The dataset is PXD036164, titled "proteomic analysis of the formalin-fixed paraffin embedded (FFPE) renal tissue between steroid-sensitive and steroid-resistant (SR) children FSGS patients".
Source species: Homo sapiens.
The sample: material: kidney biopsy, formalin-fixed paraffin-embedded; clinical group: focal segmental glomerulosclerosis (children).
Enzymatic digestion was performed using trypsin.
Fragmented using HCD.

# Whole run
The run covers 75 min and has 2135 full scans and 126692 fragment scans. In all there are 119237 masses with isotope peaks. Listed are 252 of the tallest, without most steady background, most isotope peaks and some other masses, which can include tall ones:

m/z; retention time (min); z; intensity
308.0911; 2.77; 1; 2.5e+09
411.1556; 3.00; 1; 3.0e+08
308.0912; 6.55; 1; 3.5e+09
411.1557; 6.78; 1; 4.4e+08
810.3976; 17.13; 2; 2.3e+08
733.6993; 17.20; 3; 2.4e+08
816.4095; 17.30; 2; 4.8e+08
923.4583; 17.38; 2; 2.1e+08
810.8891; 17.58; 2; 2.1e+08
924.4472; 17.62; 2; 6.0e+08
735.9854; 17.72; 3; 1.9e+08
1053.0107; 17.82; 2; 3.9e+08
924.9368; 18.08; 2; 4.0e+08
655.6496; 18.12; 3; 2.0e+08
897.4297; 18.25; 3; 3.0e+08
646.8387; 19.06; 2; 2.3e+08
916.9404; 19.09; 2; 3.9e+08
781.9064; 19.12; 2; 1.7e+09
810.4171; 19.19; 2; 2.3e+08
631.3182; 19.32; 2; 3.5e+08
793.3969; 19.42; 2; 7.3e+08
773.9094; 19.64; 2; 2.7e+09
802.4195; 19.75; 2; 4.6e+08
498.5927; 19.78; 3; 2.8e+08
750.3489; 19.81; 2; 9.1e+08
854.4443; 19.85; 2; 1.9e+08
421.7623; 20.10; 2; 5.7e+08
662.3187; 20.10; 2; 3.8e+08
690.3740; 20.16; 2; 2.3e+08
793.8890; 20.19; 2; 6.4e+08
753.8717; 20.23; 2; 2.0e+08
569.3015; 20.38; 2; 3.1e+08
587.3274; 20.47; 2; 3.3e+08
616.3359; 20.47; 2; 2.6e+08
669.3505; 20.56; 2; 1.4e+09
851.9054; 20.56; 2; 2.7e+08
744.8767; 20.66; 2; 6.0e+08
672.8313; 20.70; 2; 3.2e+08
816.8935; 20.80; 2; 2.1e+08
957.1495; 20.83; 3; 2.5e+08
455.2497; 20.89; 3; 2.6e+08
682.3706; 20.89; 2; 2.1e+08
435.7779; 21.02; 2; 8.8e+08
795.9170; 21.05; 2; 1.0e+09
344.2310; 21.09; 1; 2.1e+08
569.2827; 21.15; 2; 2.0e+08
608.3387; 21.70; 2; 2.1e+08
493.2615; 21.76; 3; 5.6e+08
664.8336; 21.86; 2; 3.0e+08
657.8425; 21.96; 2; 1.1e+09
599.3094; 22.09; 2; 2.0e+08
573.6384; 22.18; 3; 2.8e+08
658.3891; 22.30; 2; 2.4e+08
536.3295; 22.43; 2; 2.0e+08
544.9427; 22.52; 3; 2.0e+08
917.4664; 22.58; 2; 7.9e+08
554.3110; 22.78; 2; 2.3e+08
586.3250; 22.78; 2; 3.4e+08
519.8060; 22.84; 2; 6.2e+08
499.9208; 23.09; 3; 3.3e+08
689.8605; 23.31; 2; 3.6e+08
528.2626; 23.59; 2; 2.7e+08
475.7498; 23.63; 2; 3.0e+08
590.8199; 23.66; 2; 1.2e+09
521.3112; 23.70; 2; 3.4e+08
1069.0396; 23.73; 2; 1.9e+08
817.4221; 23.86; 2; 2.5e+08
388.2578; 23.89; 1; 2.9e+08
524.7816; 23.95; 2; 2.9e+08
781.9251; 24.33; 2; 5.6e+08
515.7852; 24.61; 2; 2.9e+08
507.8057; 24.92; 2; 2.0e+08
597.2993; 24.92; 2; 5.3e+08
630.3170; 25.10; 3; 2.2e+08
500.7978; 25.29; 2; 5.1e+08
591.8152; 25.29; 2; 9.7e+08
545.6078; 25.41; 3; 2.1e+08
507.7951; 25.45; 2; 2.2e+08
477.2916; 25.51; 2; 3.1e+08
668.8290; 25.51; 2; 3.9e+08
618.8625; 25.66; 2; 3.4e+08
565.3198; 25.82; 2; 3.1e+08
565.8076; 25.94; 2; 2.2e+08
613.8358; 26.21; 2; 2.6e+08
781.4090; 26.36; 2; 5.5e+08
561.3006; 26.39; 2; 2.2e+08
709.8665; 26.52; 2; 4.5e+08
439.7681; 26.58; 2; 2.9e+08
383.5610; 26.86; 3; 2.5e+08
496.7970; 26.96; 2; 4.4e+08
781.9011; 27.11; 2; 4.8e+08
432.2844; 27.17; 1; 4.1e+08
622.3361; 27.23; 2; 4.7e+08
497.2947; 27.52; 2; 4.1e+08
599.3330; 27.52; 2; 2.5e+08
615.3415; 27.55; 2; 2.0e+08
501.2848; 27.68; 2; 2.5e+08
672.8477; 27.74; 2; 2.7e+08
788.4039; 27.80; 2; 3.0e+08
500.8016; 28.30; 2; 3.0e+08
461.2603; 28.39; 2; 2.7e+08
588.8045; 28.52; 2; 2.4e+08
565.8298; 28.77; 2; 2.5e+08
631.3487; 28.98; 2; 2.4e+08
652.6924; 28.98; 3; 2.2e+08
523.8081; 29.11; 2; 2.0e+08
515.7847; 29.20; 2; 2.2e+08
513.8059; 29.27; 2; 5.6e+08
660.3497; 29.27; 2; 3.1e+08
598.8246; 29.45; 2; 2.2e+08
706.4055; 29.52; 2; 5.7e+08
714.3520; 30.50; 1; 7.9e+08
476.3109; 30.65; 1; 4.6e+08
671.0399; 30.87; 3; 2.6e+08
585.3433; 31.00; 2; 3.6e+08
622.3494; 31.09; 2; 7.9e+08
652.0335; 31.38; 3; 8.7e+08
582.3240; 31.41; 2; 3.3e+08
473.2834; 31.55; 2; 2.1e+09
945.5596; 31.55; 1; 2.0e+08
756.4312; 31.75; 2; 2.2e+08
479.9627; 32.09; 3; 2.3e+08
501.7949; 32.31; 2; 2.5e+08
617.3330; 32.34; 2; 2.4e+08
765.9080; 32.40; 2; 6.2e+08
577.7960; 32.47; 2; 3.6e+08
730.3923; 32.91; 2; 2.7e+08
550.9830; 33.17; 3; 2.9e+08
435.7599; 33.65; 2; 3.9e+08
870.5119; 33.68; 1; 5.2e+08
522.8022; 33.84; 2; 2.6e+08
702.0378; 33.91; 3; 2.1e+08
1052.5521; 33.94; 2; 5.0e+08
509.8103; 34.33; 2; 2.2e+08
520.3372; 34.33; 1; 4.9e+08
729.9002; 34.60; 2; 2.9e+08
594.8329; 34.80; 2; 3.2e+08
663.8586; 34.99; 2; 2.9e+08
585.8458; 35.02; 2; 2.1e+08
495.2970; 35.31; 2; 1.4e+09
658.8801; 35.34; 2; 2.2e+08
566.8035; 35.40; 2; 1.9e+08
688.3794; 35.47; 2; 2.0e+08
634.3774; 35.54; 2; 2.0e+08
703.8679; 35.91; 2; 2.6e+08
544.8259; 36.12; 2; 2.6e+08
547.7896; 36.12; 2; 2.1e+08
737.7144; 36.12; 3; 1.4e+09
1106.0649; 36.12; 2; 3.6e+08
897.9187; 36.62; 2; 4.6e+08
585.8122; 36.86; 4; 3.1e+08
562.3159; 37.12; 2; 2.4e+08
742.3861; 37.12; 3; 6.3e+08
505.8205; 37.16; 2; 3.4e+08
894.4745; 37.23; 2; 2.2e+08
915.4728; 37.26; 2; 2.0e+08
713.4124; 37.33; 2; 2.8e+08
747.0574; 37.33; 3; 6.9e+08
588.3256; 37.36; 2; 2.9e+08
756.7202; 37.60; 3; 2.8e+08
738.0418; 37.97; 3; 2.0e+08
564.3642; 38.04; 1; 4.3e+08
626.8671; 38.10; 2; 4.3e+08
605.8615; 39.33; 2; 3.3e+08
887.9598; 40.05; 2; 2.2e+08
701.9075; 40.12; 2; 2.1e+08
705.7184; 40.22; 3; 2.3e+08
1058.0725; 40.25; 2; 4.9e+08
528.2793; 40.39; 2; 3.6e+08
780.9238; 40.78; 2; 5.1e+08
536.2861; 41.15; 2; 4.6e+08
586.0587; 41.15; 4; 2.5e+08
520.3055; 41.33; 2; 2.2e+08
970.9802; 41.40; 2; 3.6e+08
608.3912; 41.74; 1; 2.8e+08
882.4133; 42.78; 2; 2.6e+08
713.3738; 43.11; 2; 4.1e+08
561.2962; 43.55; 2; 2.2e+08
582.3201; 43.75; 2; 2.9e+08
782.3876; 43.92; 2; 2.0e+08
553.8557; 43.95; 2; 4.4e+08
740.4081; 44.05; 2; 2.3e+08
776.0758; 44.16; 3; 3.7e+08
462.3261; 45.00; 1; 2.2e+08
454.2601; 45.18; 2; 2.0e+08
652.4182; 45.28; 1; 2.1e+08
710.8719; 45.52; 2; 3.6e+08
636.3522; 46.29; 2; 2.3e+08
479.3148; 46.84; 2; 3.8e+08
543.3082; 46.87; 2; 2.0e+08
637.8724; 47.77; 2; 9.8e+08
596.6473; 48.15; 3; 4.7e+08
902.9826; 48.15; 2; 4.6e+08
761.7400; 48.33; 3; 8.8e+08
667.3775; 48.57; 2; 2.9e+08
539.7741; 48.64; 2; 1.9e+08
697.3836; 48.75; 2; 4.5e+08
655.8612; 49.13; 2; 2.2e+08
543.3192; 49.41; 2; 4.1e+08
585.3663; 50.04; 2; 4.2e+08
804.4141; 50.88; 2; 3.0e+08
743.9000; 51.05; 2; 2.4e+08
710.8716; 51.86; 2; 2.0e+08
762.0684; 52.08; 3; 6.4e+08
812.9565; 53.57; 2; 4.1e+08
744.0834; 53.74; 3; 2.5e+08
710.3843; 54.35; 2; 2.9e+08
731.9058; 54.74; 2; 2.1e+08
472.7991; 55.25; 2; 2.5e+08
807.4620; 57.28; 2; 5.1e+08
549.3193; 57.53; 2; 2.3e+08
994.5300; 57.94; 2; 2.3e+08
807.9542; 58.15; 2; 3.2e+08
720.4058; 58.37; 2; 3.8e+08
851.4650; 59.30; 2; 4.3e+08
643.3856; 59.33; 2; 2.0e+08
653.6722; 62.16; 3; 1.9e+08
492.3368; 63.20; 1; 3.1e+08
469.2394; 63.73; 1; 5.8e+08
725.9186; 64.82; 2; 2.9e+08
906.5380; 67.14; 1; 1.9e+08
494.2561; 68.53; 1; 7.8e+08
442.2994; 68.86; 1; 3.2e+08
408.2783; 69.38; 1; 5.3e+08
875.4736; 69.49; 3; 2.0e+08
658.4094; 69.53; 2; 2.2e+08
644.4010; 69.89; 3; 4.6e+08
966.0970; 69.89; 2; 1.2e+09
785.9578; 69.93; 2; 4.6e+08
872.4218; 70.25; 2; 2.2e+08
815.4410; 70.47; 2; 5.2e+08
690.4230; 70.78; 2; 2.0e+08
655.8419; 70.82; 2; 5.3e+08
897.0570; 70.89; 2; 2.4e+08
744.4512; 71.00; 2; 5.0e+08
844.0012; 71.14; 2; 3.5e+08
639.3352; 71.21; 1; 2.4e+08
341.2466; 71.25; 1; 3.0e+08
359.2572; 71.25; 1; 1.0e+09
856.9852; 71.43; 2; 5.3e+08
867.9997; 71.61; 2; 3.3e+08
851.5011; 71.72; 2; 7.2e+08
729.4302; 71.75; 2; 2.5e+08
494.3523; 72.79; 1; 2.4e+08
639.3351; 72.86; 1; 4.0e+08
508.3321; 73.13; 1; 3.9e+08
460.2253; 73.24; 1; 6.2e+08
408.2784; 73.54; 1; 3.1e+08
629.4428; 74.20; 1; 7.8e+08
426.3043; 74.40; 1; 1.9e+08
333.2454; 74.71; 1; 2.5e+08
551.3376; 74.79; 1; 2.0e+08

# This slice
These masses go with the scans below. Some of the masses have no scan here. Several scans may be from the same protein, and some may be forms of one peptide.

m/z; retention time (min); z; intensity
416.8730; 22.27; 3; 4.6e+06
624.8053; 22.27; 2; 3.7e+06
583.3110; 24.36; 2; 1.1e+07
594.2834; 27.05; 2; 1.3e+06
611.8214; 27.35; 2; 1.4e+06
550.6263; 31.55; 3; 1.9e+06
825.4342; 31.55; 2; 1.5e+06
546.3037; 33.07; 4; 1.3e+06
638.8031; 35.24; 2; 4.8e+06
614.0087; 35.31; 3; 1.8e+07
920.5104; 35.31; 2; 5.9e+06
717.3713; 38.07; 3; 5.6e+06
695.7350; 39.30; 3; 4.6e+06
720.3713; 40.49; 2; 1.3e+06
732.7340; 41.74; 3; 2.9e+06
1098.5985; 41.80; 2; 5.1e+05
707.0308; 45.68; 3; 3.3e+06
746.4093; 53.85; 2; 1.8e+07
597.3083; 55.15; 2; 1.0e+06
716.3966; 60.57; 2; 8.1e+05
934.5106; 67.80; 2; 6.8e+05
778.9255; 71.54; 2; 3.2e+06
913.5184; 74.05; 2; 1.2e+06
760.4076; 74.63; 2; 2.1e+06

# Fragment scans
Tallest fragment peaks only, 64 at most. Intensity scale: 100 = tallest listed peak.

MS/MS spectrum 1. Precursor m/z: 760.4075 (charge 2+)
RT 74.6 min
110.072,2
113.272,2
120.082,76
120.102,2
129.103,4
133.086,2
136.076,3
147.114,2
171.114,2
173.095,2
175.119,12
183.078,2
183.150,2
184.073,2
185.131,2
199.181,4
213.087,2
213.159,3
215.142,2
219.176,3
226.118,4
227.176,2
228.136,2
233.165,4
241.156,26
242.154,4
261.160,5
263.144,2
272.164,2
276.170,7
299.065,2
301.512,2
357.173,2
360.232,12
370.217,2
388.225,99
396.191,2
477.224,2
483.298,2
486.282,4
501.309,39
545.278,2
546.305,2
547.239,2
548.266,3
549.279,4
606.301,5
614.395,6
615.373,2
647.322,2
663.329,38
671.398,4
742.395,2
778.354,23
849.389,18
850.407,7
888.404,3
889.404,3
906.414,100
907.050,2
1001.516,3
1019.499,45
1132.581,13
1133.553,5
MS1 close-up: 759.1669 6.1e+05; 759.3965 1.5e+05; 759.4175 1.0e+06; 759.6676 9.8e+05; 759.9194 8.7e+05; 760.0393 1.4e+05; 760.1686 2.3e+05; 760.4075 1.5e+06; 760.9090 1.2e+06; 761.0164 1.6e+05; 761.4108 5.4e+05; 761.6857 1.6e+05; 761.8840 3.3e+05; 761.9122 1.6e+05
Suggested sequence: (fo)-VLFLLGADGGC(cam)ITR
Confidence: 0.85
Source protein: NADH-ubiquinone oxidoreductase 75 kDa subunit, mitochondrial (NDUFS1, P28331)
Peak identities:
ion	m/z
y(1)+	175.12
y(2)+	276.17
y(4)+	549.28
y(5)+	606.30
y(6)+	663.33
y(7)+	778.35
y(8)+	849.39
y(9)+	906.41
y(10)+	1019.50
y(11)+	1132.58
b(2)+	241.16
b(3)+	388.23
b(4)+	501.31
b(5)+	614.40
y(9)-H2O+	888.40
b(3)-H2O+	370.22
b(4)-H2O+	483.30
a(2)+	213.16
a(3)+	360.23
internal LG	171.11
internal LL-CO	199.18
internal IT	215.14
internal LL	227.18
internal LF-CO	233.17
internal LF	261.16
immonium F	120.08
y(9)-H2O+ isotope	889.40

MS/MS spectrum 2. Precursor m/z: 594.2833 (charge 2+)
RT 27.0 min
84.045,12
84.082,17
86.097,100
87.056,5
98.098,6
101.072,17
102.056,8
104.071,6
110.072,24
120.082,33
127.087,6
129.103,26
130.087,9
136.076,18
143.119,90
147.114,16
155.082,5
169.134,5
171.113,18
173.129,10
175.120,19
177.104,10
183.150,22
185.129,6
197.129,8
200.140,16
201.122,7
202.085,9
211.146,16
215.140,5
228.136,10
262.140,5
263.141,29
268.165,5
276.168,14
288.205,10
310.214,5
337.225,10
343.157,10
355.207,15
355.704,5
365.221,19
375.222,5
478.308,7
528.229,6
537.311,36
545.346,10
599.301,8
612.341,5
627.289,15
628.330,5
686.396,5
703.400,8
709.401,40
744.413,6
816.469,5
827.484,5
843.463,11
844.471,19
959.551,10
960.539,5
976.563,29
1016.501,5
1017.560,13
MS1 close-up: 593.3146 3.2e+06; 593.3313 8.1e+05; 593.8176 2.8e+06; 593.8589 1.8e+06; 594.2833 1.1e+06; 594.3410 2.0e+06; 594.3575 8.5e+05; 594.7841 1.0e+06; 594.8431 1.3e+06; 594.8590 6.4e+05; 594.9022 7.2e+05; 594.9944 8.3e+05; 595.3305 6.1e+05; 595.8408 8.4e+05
Suggested sequence: unknown

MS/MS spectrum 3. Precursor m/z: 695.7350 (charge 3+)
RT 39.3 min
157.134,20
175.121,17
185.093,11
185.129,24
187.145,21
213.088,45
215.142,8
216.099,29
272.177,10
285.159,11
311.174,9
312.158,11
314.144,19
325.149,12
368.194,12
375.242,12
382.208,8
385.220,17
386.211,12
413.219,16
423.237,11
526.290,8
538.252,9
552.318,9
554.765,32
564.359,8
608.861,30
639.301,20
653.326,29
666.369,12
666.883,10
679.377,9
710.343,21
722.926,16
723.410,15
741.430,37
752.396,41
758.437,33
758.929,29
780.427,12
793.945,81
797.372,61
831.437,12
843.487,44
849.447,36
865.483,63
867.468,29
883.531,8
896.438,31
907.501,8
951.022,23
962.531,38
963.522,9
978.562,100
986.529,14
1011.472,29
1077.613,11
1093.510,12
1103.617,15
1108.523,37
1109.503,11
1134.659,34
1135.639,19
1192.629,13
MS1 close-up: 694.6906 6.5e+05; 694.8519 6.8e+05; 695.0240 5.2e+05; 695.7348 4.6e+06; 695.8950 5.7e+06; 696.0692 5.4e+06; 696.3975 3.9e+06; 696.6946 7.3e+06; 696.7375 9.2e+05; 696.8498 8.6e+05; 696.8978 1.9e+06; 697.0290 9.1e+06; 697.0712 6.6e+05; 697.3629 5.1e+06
Suggested sequence: IASQVAALDLGYK(me)PGVEAIR
Confidence: 0.90
Source protein: NADH-ubiquinone oxidoreductase 75 kDa subunit, mitochondrial (NDUFS1, P28331)
Peak identities:
ion	m/z
y(1)+	175.12
y(7)+	741.43
y(8)+	883.53
y(10)+	1103.62
y(10)++	552.32
y(11)++	608.86
y(12)++	666.37
y(13)++	722.93
y(14)++	758.44
y(15)++	793.95
y(16)++	843.49
y(17)++	907.50
y(18)++	951.02
y(19)++	986.53
b(2)+	185.13
y(7)-H2O+	723.41
b(4)-H2O+	382.21
a(2)+	157.13

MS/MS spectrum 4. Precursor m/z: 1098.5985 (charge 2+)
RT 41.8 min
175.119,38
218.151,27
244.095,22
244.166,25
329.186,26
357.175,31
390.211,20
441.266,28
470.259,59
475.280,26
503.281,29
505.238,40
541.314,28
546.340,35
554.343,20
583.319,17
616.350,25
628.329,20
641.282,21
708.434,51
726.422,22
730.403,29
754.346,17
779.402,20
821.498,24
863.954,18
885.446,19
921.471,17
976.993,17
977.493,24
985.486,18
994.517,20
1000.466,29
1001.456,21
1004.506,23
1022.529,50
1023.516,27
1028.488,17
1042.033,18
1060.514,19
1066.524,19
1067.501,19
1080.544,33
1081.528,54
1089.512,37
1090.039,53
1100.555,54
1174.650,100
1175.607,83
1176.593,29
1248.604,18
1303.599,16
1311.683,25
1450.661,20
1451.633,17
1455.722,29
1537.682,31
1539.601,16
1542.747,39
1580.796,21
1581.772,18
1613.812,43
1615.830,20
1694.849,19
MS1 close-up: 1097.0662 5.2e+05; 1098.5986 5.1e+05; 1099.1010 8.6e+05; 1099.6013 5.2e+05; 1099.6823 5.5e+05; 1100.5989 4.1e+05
Suggested sequence: ILQDIASGSHPFSQVLKEAK(fo)
Confidence: 0.60
Lower-ranked matches: ILQDIASGSHPFSQVLK(fo)EAK - 0.25
The doubt is over which residue is modified.
Source protein: NADH-ubiquinone oxidoreductase 75 kDa subunit, mitochondrial (NDUFS1, P28331)
Peak identities (first sequence):
ion	m/z
y(4)+	503.28
y(10)+	1174.65
y(11)+	1311.68
y(13)+	1455.72
y(15)+	1613.81
y(16)++	863.95
y(17)++	921.47
y(18)++	985.49
y(19)++	1042.03
b(4)+	470.26
b(9)+	885.45
b(10)+	1022.53
b(15)+	1580.80
y(3)-H2O+	357.18
y(18)-NH3++	976.99
b(10)-H2O+	1004.51
b(12)-H2O+	1248.60
y(18)-NH3++ isotope	977.49

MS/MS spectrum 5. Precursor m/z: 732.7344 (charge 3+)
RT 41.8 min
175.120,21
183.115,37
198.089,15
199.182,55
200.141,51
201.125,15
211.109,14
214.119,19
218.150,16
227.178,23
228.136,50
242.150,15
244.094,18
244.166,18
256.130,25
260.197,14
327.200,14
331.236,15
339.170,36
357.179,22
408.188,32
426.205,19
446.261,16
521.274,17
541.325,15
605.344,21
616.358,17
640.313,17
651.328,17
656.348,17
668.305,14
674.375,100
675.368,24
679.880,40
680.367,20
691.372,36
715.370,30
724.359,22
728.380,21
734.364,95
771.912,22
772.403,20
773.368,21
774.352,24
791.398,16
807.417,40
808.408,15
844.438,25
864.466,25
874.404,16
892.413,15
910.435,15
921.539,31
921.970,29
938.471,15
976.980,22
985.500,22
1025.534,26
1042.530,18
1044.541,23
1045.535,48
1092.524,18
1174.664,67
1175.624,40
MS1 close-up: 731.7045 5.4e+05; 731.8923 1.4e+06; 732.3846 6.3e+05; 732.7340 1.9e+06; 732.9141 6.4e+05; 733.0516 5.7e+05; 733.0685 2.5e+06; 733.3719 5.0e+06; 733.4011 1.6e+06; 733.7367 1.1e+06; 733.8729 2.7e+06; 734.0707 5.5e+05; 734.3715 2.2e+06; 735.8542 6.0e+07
Suggested sequence: ILQDIASGSHPFSQVLKEAK(fo)
Confidence: 0.25
Lower-ranked matches: ILQDIASGSHPFSQVLK(fo)EAK - 0.10
The doubt is over which residue is modified.
Source protein: NADH-ubiquinone oxidoreductase 75 kDa subunit, mitochondrial (NDUFS1, P28331), if the peptide is right
Peak identities (first sequence):
ion	m/z
y(5)+	616.36
y(10)+	1174.66
y(11)++	656.35
y(13)++	728.38
y(14)++	771.91
y(15)++	807.42
y(18)++	985.50
b(2)+	227.18
y(2)-H2O+	228.14
y(3)-H2O+	357.18
y(12)-NH3++	691.37
y(18)-NH3++	976.98
a(2)+	199.18

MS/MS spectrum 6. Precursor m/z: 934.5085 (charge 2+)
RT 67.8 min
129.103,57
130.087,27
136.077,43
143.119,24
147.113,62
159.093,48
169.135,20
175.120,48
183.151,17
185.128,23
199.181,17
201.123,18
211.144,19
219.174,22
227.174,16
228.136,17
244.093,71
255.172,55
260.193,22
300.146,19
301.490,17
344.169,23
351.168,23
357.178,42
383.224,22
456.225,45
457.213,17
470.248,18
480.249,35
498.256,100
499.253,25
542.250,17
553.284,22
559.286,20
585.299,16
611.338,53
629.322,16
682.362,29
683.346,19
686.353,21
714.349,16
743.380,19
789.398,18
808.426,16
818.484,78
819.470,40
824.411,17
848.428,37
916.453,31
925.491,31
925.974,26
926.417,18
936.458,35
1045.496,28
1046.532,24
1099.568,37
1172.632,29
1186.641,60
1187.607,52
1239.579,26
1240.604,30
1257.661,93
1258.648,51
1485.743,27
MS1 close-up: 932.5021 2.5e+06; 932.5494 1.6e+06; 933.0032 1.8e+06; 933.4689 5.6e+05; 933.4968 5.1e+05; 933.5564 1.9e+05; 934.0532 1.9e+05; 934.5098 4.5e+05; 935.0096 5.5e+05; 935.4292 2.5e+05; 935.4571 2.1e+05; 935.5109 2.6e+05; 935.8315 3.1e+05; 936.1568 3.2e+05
Suggested sequence: (fo)-ILQDIASGSHPFSQVLK
Confidence: 0.90
Source protein: NADH-ubiquinone oxidoreductase 75 kDa subunit, mitochondrial (NDUFS1, P28331)
Peak identities:
ion	m/z
y(1)+	147.11
y(2)+	260.19
y(7)+	818.48
y(10)+	1099.57
y(11)+	1186.64
y(12)+	1257.66
y(12)++	629.32
y(14)+	1485.74
y(14)++	743.38
b(2)+	255.17
b(3)+	383.22
b(4)+	498.26
b(5)+	611.34
y(1)-H2O+	129.10
y(1)-NH3+	130.09
y(11)-NH3++	585.30
b(4)-H2O+	480.25
b(8)-H2O+	808.43
a(2)+	227.17
parent-H2O++	925.49
parent-NH3++	925.97
internal LQD	357.18
internal PFSQV	559.29

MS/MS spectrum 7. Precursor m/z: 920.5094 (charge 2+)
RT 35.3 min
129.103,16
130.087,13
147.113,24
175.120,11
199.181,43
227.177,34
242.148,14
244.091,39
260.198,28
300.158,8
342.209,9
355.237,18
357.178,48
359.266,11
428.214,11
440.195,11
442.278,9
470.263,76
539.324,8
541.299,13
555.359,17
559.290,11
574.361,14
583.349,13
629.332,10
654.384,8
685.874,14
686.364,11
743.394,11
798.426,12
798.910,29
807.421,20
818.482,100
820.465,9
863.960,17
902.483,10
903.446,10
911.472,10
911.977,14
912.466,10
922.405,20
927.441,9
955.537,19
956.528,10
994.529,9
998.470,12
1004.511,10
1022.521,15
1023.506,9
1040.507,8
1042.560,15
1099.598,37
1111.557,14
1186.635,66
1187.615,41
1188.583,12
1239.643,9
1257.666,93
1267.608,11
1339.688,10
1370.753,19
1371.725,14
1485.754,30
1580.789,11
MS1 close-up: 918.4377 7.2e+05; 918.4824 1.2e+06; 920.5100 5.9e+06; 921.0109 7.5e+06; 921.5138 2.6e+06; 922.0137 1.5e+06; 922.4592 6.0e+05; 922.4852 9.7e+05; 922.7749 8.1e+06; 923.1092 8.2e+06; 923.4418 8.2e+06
Relative to scan 6, this peptide measures about 28.00 Da lighter. Shared peaks include scan 6's y(1)+, y(2)+, y(7)+, y(11)+, y(12)+, y(12)++, y(14)+ and y(14)++. Moved by the same mass: that scan's b(2)+ to 227.18, b(4)+ to 470.26, b(5)+ to 583.35.
Suggested sequence: ILQDIASGSHPFSQVLK
Confidence: 0.99
Source protein: NADH-ubiquinone oxidoreductase 75 kDa subunit, mitochondrial (NDUFS1, P28331)
Peak identities:
ion	m/z
y(1)+	147.11
y(2)+	260.20
y(3)+	359.27
y(5)+	574.36
y(7)+	818.48
y(8)+	955.54
y(9)+	1042.56
y(10)+	1099.60
y(11)+	1186.64
y(12)+	1257.67
y(12)++	629.33
y(13)+	1370.75
y(13)++	685.87
y(14)+	1485.75
y(14)++	743.39
y(15)++	807.42
y(16)++	863.96
b(2)+	227.18
b(3)+	355.24
b(4)+	470.26
b(5)+	583.35
b(6)+	654.38
b(8)+	798.43
b(10)+	1022.52
b(15)+	1580.79
y(1)-H2O+	129.10
y(1)-NH3+	130.09
y(10)-H2O++	541.30
y(12)-H2O+	1239.64
y(15)-NH3++	798.91
b(10)-H2O+	1004.51
a(2)+	199.18
a(10)+	994.53
parent-NH3++	911.98
internal DIA	300.16
internal LQD	357.18
internal QDIA	428.21
internal PFSQV	559.29

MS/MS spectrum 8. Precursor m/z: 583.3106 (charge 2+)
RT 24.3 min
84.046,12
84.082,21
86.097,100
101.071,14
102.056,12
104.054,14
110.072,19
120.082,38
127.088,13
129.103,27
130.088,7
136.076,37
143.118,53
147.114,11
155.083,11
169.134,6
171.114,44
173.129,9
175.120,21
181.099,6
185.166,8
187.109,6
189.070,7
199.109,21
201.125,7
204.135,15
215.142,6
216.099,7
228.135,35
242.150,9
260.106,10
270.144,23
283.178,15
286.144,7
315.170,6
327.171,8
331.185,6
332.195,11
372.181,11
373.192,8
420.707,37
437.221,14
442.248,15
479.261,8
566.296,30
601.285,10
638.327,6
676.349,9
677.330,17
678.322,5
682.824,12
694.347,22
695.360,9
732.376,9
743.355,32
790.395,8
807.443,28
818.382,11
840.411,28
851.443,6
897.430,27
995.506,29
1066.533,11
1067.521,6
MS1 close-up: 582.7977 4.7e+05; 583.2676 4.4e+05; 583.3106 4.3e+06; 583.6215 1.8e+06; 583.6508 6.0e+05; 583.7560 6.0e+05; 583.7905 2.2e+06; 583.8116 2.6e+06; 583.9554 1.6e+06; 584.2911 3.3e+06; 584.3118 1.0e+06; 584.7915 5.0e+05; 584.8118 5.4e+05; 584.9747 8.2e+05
Suggested sequence: VAGMLQSFQGK
Confidence: 0.99
Source protein: NADH-ubiquinone oxidoreductase 75 kDa subunit, mitochondrial (NDUFS1, P28331)
Peak identities:
ion	m/z
y(1)+	147.11
y(2)+	204.14
y(3)+	332.20
y(4)+	479.26
y(5)+	566.30
y(6)+	694.35
y(7)+	807.44
y(9)+	995.51
y(10)+	1066.53
b(2)+	171.11
b(3)+	228.14
y(1)-H2O+	129.10
y(1)-NH3+	130.09
y(2)-NH3+	187.11
y(3)-NH3+	315.17
y(6)-H2O+	676.35
y(6)-NH3+	677.33
a(2)+	143.12
internal GM	189.07
internal QS	216.10
internal LQ	242.15
internal AGM	260.11
internal MLQ	373.19
immonium Q-NH3	84.05
immonium K-NH3	84.08
immonium L/I	86.10
immonium Q	101.07
immonium M	104.05
immonium F	120.08

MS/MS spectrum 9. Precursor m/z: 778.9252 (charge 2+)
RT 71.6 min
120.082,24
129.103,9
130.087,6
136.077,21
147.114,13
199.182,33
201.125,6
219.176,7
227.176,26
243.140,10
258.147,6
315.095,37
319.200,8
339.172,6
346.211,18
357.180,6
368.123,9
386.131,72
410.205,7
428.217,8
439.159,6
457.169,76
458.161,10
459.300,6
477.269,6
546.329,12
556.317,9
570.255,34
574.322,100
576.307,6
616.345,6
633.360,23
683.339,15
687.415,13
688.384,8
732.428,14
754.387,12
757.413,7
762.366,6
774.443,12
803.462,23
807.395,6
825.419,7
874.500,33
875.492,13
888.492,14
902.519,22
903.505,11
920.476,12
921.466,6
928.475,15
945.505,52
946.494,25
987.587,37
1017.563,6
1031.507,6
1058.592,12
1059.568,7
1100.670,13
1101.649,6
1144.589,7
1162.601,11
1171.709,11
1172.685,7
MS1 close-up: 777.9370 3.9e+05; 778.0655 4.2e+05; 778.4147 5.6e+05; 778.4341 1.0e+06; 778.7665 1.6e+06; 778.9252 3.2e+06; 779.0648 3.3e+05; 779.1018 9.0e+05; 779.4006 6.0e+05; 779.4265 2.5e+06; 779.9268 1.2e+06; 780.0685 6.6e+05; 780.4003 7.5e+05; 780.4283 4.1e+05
Suggested sequence: (fo)-NDGAAILAAVSSIAQK
Confidence: 0.90
Source protein: NADH-ubiquinone oxidoreductase 75 kDa subunit, mitochondrial (NDUFS1, P28331)
Peak identities:
ion	m/z
y(1)+	147.11
y(3)+	346.21
y(4)+	459.30
y(5)+	546.33
y(6)+	633.36
y(7)+	732.43
y(8)+	803.46
y(9)+	874.50
y(10)+	987.59
y(11)+	1100.67
y(12)+	1171.71
b(3)+	315.10
b(4)+	386.13
b(5)+	457.17
b(6)+	570.26
b(7)+	683.34
b(9)+	825.42
y(1)-H2O+	129.10
y(1)-NH3+	130.09
y(2)-NH3+	258.15
b(4)-H2O+	368.12
b(5)-H2O+	439.16
b(9)-H2O+	807.40
internal IL-CO	199.18
internal SI	201.13
internal IL	227.18

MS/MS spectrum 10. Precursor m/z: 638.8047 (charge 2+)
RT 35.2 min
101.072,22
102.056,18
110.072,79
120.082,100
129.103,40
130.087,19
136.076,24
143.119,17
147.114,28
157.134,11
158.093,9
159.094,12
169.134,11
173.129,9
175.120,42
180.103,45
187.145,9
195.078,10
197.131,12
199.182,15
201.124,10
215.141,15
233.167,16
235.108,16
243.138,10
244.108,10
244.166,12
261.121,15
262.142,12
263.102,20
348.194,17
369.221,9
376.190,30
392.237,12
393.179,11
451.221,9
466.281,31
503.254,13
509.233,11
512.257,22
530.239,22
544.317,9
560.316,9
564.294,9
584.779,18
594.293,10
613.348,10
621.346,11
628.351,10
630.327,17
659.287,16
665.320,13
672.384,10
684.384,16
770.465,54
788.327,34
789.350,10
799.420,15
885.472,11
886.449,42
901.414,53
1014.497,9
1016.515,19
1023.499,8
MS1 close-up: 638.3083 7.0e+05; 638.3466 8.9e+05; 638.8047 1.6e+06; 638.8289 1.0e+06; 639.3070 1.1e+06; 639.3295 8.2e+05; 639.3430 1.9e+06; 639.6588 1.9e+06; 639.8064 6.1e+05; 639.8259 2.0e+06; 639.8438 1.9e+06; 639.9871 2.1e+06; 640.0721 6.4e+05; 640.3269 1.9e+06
Suggested sequence: (fo)-SFILEEHMDK
Confidence: 0.80
Lower-ranked matches: S(fo)FILEEHMDK - 0.05
The doubt is over which residue is modified.
Source protein: 3-hydroxyisobutyryl-CoA hydrolase, mitochondrial (HIBCH, Q6NVY1)
Peak identities (first sequence):
ion	m/z
y(1)+	147.11
y(2)+	262.14
y(3)+	393.18
y(4)+	530.24
y(5)+	659.29
y(6)+	788.33
y(7)+	901.41
y(8)+	1014.50
b(2)+	263.10
b(3)+	376.19
y(1)-H2O+	129.10
y(1)-NH3+	130.09
a(2)+	235.11
a(3)+	348.19
immonium E	102.06
immonium H	110.07
immonium F	120.08

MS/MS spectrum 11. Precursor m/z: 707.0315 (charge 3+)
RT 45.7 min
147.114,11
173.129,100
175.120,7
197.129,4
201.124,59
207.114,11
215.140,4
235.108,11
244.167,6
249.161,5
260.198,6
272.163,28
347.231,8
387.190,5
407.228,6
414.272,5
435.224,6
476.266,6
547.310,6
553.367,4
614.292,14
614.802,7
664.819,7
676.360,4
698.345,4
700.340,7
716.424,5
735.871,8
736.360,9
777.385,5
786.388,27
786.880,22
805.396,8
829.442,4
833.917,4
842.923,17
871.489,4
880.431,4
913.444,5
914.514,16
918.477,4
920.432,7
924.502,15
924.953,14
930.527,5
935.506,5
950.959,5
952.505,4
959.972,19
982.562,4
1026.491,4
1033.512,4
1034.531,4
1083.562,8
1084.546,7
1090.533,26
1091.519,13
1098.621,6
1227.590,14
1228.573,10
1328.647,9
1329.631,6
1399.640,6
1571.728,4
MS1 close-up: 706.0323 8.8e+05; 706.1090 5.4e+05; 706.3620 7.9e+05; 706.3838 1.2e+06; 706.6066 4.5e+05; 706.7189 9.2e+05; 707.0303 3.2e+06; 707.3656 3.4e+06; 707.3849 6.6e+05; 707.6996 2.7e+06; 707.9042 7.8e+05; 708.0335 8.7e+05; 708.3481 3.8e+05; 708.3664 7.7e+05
Suggested sequence: SLAYLTAATHGLDEEAESLK
Confidence: 0.99
Source protein: Coatomer subunit alpha (COPA, P53621)
Peak identities:
ion	m/z
y(1)+	147.11
y(2)+	260.20
y(3)+	347.23
y(4)+	476.27
y(5)+	547.31
y(6)+	676.36
y(7)+	805.40
y(8)+	920.43
y(9)+	1033.51
y(10)+	1090.53
y(11)+	1227.59
y(11)++	614.29
y(12)+	1328.65
y(12)++	664.82
y(13)++	700.34
y(14)++	735.87
y(15)+	1571.73
y(15)++	786.39
y(16)++	842.92
y(18)++	959.97
b(2)+	201.12
b(3)+	272.16
b(4)+	435.22
b(15)++	786.88
y(15)-H2O++	777.39
y(16)-H2O++	833.92
y(18)-H2O++	950.96
a(2)+	173.13
a(3)+	244.17
a(4)+	407.23
internal LT-H2O	197.13
internal AY-CO	207.11
internal LT	215.14
internal AY	235.11

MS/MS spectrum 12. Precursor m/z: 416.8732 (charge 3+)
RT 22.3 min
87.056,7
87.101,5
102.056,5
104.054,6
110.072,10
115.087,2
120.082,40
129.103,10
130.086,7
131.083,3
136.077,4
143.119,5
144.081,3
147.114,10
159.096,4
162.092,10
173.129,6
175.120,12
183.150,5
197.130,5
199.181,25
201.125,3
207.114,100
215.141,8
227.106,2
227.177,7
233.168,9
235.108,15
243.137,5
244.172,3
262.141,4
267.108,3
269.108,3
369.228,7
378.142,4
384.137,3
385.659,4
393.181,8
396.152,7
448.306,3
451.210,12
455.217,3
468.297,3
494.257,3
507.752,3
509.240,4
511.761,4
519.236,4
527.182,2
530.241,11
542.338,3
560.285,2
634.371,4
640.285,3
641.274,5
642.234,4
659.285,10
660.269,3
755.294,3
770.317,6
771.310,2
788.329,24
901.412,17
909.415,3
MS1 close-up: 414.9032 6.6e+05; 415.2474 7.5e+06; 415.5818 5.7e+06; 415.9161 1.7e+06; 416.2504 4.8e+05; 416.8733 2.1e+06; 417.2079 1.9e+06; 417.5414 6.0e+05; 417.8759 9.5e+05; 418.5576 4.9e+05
Suggested sequence: SFILEEHMDK
Confidence: 0.99
Source protein: 3-hydroxyisobutyryl-CoA hydrolase, mitochondrial (HIBCH, Q6NVY1)
Peak identities:
ion	m/z
y(1)+	147.11
y(2)+	262.14
y(3)+	393.18
y(4)+	530.24
y(5)+	659.29
y(6)+	788.33
y(7)+	901.41
y(7)++	451.21
y(8)++	507.75
b(2)+	235.11
y(1)-H2O+	129.10
y(1)-NH3+	130.09
y(5)-H2O+	641.27
y(6)-H2O+	770.32
y(6)-H2O++	385.66
a(2)+	207.11
internal IL-CO	199.18
internal LE-CO	215.14
internal IL	227.18
internal LE	243.14
internal EH	267.11
internal HM	269.11
internal EEH-H2O	378.14
internal HMD	384.14
internal EEH	396.15
internal LEEH	509.24
immonium E	102.06
immonium M	104.05
immonium H	110.07
immonium F	120.08

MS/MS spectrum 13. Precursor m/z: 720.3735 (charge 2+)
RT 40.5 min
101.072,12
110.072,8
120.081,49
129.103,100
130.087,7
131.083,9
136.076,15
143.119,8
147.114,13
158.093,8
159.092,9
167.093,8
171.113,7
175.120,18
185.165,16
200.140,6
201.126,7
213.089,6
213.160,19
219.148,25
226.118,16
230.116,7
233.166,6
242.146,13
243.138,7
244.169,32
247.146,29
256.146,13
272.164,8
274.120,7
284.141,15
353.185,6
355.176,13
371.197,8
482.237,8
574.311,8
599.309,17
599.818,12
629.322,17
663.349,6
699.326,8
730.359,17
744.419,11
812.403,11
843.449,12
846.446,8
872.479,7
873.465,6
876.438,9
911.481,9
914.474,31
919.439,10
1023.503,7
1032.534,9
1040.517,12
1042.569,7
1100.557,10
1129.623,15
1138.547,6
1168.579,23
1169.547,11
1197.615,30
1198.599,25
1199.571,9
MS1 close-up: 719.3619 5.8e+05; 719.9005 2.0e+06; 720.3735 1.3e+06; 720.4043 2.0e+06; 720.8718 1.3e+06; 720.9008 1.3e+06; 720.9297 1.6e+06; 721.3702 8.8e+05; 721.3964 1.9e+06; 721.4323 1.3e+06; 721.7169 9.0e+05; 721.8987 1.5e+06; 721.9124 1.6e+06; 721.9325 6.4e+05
Suggested sequence: (cam)-TLQEVLTMEYR
Confidence: 0.60
Source protein: 3-hydroxyisobutyryl-CoA hydrolase, mitochondrial (HIBCH, Q6NVY1), if the peptide is right
Peak identities:
ion	m/z
y(1)+	175.12
y(5)+	699.33
y(6)+	812.40
y(7)+	911.48
y(8)+	1040.52
y(9)+	1168.58
b(2)+	272.16
y(1)-NH3+	158.09
y(8)-NH3+	1023.50
a(1)+	131.08
a(2)+	244.17
immonium Q	101.07
immonium Y	136.08

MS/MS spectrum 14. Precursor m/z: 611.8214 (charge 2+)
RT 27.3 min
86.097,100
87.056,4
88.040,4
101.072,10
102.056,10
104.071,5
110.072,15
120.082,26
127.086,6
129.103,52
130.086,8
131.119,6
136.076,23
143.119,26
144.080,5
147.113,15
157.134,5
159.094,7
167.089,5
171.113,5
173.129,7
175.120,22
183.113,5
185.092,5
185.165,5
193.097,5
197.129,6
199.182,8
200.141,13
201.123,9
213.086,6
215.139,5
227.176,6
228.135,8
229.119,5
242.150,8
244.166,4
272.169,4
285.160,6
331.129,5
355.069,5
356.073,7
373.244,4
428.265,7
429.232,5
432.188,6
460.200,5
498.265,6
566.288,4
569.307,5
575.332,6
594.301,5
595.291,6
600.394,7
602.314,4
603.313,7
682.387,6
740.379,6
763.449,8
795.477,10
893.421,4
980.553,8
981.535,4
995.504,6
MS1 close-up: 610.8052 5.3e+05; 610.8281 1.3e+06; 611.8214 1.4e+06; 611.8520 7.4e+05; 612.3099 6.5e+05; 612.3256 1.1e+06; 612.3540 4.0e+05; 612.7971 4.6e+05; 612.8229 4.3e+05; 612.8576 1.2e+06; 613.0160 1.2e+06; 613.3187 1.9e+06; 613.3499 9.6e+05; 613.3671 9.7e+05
Suggested sequence: unknown

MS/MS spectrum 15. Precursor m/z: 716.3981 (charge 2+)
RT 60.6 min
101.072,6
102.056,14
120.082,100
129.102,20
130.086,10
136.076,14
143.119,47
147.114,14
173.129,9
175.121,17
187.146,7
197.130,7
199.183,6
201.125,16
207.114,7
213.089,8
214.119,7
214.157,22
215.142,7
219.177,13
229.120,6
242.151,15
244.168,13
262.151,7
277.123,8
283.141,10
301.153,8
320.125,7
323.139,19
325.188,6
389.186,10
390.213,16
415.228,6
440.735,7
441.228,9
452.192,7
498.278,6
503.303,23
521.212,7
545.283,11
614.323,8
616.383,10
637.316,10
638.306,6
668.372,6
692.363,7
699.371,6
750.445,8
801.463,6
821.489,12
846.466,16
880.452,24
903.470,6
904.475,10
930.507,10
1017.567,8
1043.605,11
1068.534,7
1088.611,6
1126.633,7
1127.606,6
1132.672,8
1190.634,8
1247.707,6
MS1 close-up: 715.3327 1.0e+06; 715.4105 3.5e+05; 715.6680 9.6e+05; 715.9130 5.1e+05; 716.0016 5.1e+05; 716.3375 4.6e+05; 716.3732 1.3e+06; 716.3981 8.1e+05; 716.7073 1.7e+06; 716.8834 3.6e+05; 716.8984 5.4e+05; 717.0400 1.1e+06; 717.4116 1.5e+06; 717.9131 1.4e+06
Suggested sequence: (cam)-LAM(ox)LEEDLLALK
Confidence: 0.35
Source protein: 3-hydroxyisobutyryl-CoA hydrolase, mitochondrial (HIBCH, Q6NVY1), if the peptide is right
Peak identities:
ion	m/z
y(1)+	147.11
y(7)+	801.46
y(8)+	930.51
y(9)+	1043.61
y(10)+	1190.63
b(2)+	242.15
b(3)+	389.19
y(1)-H2O+	129.10
y(1)-NH3+	130.09
y(10)-CH4SO+	1126.63
b(3)-CH4SO+	325.19
a(1)+	143.12
a(2)+	214.16
immonium E	102.06

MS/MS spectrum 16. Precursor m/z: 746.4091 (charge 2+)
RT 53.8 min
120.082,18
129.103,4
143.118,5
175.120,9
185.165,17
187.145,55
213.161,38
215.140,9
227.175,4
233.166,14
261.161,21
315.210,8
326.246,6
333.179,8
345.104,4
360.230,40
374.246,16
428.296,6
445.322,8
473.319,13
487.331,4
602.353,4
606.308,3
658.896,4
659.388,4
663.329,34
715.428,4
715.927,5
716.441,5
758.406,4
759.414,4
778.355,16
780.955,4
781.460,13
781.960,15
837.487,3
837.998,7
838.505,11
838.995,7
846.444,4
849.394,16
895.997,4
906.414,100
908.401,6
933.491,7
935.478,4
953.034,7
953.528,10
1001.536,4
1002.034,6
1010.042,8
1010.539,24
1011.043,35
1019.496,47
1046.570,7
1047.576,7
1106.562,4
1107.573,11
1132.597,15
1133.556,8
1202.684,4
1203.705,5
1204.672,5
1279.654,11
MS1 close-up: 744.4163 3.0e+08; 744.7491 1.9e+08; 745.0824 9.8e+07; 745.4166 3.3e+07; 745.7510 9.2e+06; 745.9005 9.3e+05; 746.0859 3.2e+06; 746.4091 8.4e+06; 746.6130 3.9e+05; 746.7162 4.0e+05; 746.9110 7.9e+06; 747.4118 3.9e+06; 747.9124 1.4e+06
Against scan 1, the neutral mass is about 28.00 Da lighter. The peaks in common include scan 1's y(1)+, y(5)+, y(6)+, y(7)+, y(8)+, y(9)+ and y(10)+. Moved by the same mass: scan 1's b(2)+ to 213.16, b(3)+ to 360.23, b(4)+ to 473.32.
Suggested sequence: VLFLLGADGGC(cam)ITR
Confidence: 0.99
Source protein: NADH-ubiquinone oxidoreductase 75 kDa subunit, mitochondrial (NDUFS1, P28331)
Peak identities:
ion	m/z
y(1)+	175.12
y(5)+	606.31
y(6)+	663.33
y(7)+	778.36
y(8)+	849.39
y(9)+	906.41
y(10)+	1019.50
y(12)+	1279.65
b(2)+	213.16
b(3)+	360.23
b(4)+	473.32
a(2)+	185.17
a(4)+	445.32
internal IT-CO	187.15
internal IT	215.14
internal LL	227.18
internal LF-CO	233.17
internal LF	261.16
internal LFL	374.25
internal LFLL	487.33
immonium F	120.08

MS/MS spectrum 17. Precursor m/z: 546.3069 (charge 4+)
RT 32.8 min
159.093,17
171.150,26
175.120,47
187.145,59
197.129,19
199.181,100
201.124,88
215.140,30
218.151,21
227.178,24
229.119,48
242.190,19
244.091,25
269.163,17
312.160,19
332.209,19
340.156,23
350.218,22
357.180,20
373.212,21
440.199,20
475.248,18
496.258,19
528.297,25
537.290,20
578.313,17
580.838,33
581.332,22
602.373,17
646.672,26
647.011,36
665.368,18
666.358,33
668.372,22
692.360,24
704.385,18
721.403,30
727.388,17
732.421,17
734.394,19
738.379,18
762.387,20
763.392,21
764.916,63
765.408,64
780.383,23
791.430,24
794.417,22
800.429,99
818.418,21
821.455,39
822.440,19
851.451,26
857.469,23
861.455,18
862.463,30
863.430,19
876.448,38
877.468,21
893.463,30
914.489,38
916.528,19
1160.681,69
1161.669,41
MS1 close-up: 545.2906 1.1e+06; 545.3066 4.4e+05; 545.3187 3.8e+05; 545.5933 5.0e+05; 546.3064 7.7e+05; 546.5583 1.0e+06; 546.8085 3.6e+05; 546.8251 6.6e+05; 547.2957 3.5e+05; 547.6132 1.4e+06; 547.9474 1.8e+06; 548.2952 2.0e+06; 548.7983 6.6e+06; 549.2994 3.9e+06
Suggested sequence: ILQDIASGSHPFSQVLK(me)EAK
Confidence: 0.25
Lower-ranked matches: ILQDIASGSHPFSQVLKE(me)AK - 0.10
The doubt is over which residue is modified.
Source protein: NADH-ubiquinone oxidoreductase 75 kDa subunit, mitochondrial (NDUFS1, P28331), if the peptide is right
Peak identities (first sequence):
ion	m/z
y(2)+	218.15
y(8)+	916.53
y(10)+	1160.68
y(10)++	580.84
y(13)++	721.40
y(14)++	764.92
y(15)++	800.43
y(17)++	914.49
b(2)+	227.18
y(2)-NH3+	201.12
y(15)-H2O++	791.43
a(2)+	199.18
internal LQD	357.18

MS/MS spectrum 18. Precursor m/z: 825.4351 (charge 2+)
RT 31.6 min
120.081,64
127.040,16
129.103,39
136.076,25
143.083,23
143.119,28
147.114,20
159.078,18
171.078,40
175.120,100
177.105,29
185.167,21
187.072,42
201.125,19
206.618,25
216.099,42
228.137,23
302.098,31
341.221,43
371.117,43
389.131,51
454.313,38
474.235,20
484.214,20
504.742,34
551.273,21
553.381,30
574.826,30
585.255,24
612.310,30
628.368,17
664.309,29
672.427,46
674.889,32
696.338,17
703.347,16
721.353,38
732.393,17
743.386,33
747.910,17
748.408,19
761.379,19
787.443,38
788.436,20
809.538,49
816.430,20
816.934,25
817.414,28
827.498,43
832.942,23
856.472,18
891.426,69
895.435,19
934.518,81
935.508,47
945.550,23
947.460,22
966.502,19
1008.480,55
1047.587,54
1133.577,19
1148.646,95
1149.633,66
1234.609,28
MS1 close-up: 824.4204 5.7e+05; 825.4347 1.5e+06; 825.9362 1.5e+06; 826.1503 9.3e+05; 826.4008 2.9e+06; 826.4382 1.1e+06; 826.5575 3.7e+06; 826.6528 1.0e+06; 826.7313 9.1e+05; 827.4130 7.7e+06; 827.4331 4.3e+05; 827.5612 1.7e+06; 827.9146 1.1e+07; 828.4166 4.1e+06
Suggested sequence: DADSITLFDVQQK(me)R
Confidence: 0.85
Source protein: Coatomer subunit alpha (COPA, P53621)
Peak identities:
ion	m/z
y(1)+	175.12
y(5)+	672.43
y(6)+	787.44
y(7)+	934.52
y(8)+	1047.59
y(9)+	1148.65
y(9)++	574.83
y(11)++	674.89
y(12)++	732.39
b(2)+	187.07
b(3)+	302.10
b(4)+	389.13
b(4)-H2O+	371.12
b(6)-H2O+	585.26
a(2)+	159.08
parent-H2O++	816.43
immonium F	120.08
parent-H2O++ isotope	816.93

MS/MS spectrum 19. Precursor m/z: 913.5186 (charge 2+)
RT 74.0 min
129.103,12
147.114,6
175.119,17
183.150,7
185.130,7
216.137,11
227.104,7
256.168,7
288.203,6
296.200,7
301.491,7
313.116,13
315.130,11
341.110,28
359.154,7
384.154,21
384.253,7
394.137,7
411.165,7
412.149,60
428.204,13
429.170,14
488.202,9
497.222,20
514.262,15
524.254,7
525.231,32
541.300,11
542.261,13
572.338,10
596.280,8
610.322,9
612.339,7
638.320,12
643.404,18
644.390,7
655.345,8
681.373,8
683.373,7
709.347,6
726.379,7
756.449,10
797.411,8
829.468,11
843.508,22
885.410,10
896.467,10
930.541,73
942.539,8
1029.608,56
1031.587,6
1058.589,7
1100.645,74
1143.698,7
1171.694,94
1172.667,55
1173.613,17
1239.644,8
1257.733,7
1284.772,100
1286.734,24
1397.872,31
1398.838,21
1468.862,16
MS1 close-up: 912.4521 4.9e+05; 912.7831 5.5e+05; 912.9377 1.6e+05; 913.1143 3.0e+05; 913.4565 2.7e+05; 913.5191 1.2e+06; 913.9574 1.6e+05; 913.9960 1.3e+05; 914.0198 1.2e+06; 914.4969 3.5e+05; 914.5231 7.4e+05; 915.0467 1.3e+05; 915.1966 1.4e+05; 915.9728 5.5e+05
Suggested sequence: NDGAAILAAVSSIAQK(fo)IR
Confidence: 0.90
Source protein: NADH-ubiquinone oxidoreductase 75 kDa subunit, mitochondrial (NDUFS1, P28331)
Peak identities:
ion	m/z
y(1)+	175.12
y(2)+	288.20
y(7)+	843.51
y(8)+	930.54
y(9)+	1029.61
y(10)+	1100.65
y(11)+	1171.69
y(12)+	1284.77
y(13)+	1397.87
y(14)+	1468.86
b(5)+	429.17
b(6)+	542.26
b(7)+	655.35
b(8)+	726.38
b(9)+	797.41
b(10)+	896.47
b(4)-NH3+	341.11
b(5)-H2O+	411.17
b(5)-NH3+	412.15
b(6)-H2O+	524.25
b(6)-NH3+	525.23
b(7)-NH3+	638.32
b(8)-NH3+	709.35
a(6)+	514.26
internal AI	185.13
internal AAI	256.17
internal DGAA	315.13

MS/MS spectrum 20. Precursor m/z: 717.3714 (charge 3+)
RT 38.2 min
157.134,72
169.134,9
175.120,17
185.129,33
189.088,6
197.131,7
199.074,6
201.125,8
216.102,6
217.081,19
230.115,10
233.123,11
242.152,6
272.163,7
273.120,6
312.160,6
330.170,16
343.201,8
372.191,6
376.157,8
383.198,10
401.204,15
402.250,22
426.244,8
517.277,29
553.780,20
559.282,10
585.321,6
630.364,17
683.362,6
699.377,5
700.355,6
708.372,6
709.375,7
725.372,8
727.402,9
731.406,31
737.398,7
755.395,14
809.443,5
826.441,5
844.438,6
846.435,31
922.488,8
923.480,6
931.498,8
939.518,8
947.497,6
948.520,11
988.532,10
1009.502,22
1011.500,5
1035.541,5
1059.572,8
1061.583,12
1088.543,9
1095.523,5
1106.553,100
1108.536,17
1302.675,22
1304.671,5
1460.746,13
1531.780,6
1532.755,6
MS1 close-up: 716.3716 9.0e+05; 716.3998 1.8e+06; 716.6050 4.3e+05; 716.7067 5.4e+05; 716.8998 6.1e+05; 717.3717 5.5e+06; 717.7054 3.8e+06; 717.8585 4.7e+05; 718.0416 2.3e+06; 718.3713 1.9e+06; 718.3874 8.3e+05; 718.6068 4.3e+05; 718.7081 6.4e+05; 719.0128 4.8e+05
Suggested sequence: unassigned

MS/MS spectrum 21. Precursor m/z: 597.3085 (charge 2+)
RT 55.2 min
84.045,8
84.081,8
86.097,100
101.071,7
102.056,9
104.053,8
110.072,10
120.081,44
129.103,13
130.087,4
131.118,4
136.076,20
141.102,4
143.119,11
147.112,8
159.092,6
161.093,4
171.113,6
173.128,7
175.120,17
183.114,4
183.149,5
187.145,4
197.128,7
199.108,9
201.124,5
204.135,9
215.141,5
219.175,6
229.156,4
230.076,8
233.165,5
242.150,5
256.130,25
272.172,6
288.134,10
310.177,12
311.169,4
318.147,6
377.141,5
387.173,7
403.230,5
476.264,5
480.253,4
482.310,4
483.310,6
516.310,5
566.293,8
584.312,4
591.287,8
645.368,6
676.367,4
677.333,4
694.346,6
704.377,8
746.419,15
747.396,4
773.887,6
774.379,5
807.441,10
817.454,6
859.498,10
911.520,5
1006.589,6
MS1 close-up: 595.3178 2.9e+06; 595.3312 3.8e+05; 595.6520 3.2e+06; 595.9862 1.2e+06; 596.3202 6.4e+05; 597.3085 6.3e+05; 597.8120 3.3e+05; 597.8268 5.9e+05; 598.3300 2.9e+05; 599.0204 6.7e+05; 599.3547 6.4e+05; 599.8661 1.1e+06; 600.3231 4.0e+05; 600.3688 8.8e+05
Against scan 8, the neutral mass is about 28.00 Da heavier. Shared peaks include that scan's y(1)+, y(2)+, y(5)+, y(6)+ and y(7)+. Moved by the same mass: that scan's b(2)+ to 199.11, b(3)+ to 256.13.
Suggested sequence: (fo)-VAGMLQSFQGK
Confidence: 0.85
Source protein: NADH-ubiquinone oxidoreductase 75 kDa subunit, mitochondrial (NDUFS1, P28331)
Peak identities:
ion	m/z
y(1)+	147.11
y(2)+	204.14
y(5)+	566.29
y(6)+	694.35
y(7)+	807.44
b(2)+	199.11
b(3)+	256.13
b(4)+	387.17
y(1)-H2O+	129.10
y(1)-NH3+	130.09
y(6)-NH3+	677.33
a(2)+	171.11
internal LQ	242.15
immonium Q-NH3	84.05
immonium K-NH3	84.08
immonium L/I	86.10
immonium Q	101.07
immonium M	104.05
immonium F	120.08

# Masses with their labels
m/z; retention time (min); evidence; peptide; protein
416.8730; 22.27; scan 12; SFILEEHMDK; HIBCH
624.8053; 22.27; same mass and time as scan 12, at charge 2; SFILEEHMDK; HIBCH
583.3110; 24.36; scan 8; VAGMLQSFQGK; NDUFS1
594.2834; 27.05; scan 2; no label; -
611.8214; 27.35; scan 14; no label; -
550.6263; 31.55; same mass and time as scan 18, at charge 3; DADSITLFDVQQK(me)R; COPA
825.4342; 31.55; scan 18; DADSITLFDVQQK(me)R; COPA
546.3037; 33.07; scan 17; ILQDIASGSHPFSQVLK(me)EAK (only a guess); NDUFS1, if the peptide is right
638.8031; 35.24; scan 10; (fo)-SFILEEHMDK (site uncertain); HIBCH
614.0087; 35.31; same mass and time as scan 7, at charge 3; ILQDIASGSHPFSQVLK; NDUFS1
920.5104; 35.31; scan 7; ILQDIASGSHPFSQVLK; NDUFS1
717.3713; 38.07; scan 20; no label; -
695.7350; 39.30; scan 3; IASQVAALDLGYK(me)PGVEAIR; NDUFS1
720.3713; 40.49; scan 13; (cam)-TLQEVLTMEYR (uncertain); HIBCH, if the peptide is right
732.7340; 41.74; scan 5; ILQDIASGSHPFSQVLKEAK(fo) (only a guess); NDUFS1, if the peptide is right
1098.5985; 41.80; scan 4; ILQDIASGSHPFSQVLKEAK(fo) (site uncertain); NDUFS1
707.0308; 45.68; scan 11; SLAYLTAATHGLDEEAESLK; COPA
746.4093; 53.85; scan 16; VLFLLGADGGC(cam)ITR; NDUFS1
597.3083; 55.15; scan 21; (fo)-VAGMLQSFQGK; NDUFS1
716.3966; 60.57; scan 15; (cam)-LAM(ox)LEEDLLALK (only a guess); HIBCH, if the peptide is right
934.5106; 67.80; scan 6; (fo)-ILQDIASGSHPFSQVLK; NDUFS1
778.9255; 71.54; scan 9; (fo)-NDGAAILAAVSSIAQK; NDUFS1
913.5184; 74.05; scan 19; NDGAAILAAVSSIAQK(fo)IR; NDUFS1
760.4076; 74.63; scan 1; (fo)-VLFLLGADGGC(cam)ITR; NDUFS1

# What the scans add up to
- Scans 1, 3, 4, 6, 7, 8, 9, 16, 19 and 21: 7 peptides of NADH-ubiquinone oxidoreductase 75 kDa subunit, mitochondrial (NDUFS1, P28331). These scans cover residues 326-336, 451-470, 484-501, 519-538 and 544-557 of its 727 residues. Scans 5 and 17 may belong here too.
- Scans 11 and 18: 2 peptides of Coatomer subunit alpha (COPA, P53621). These scans cover residues 468-481 and 756-775 of its 1224 residues.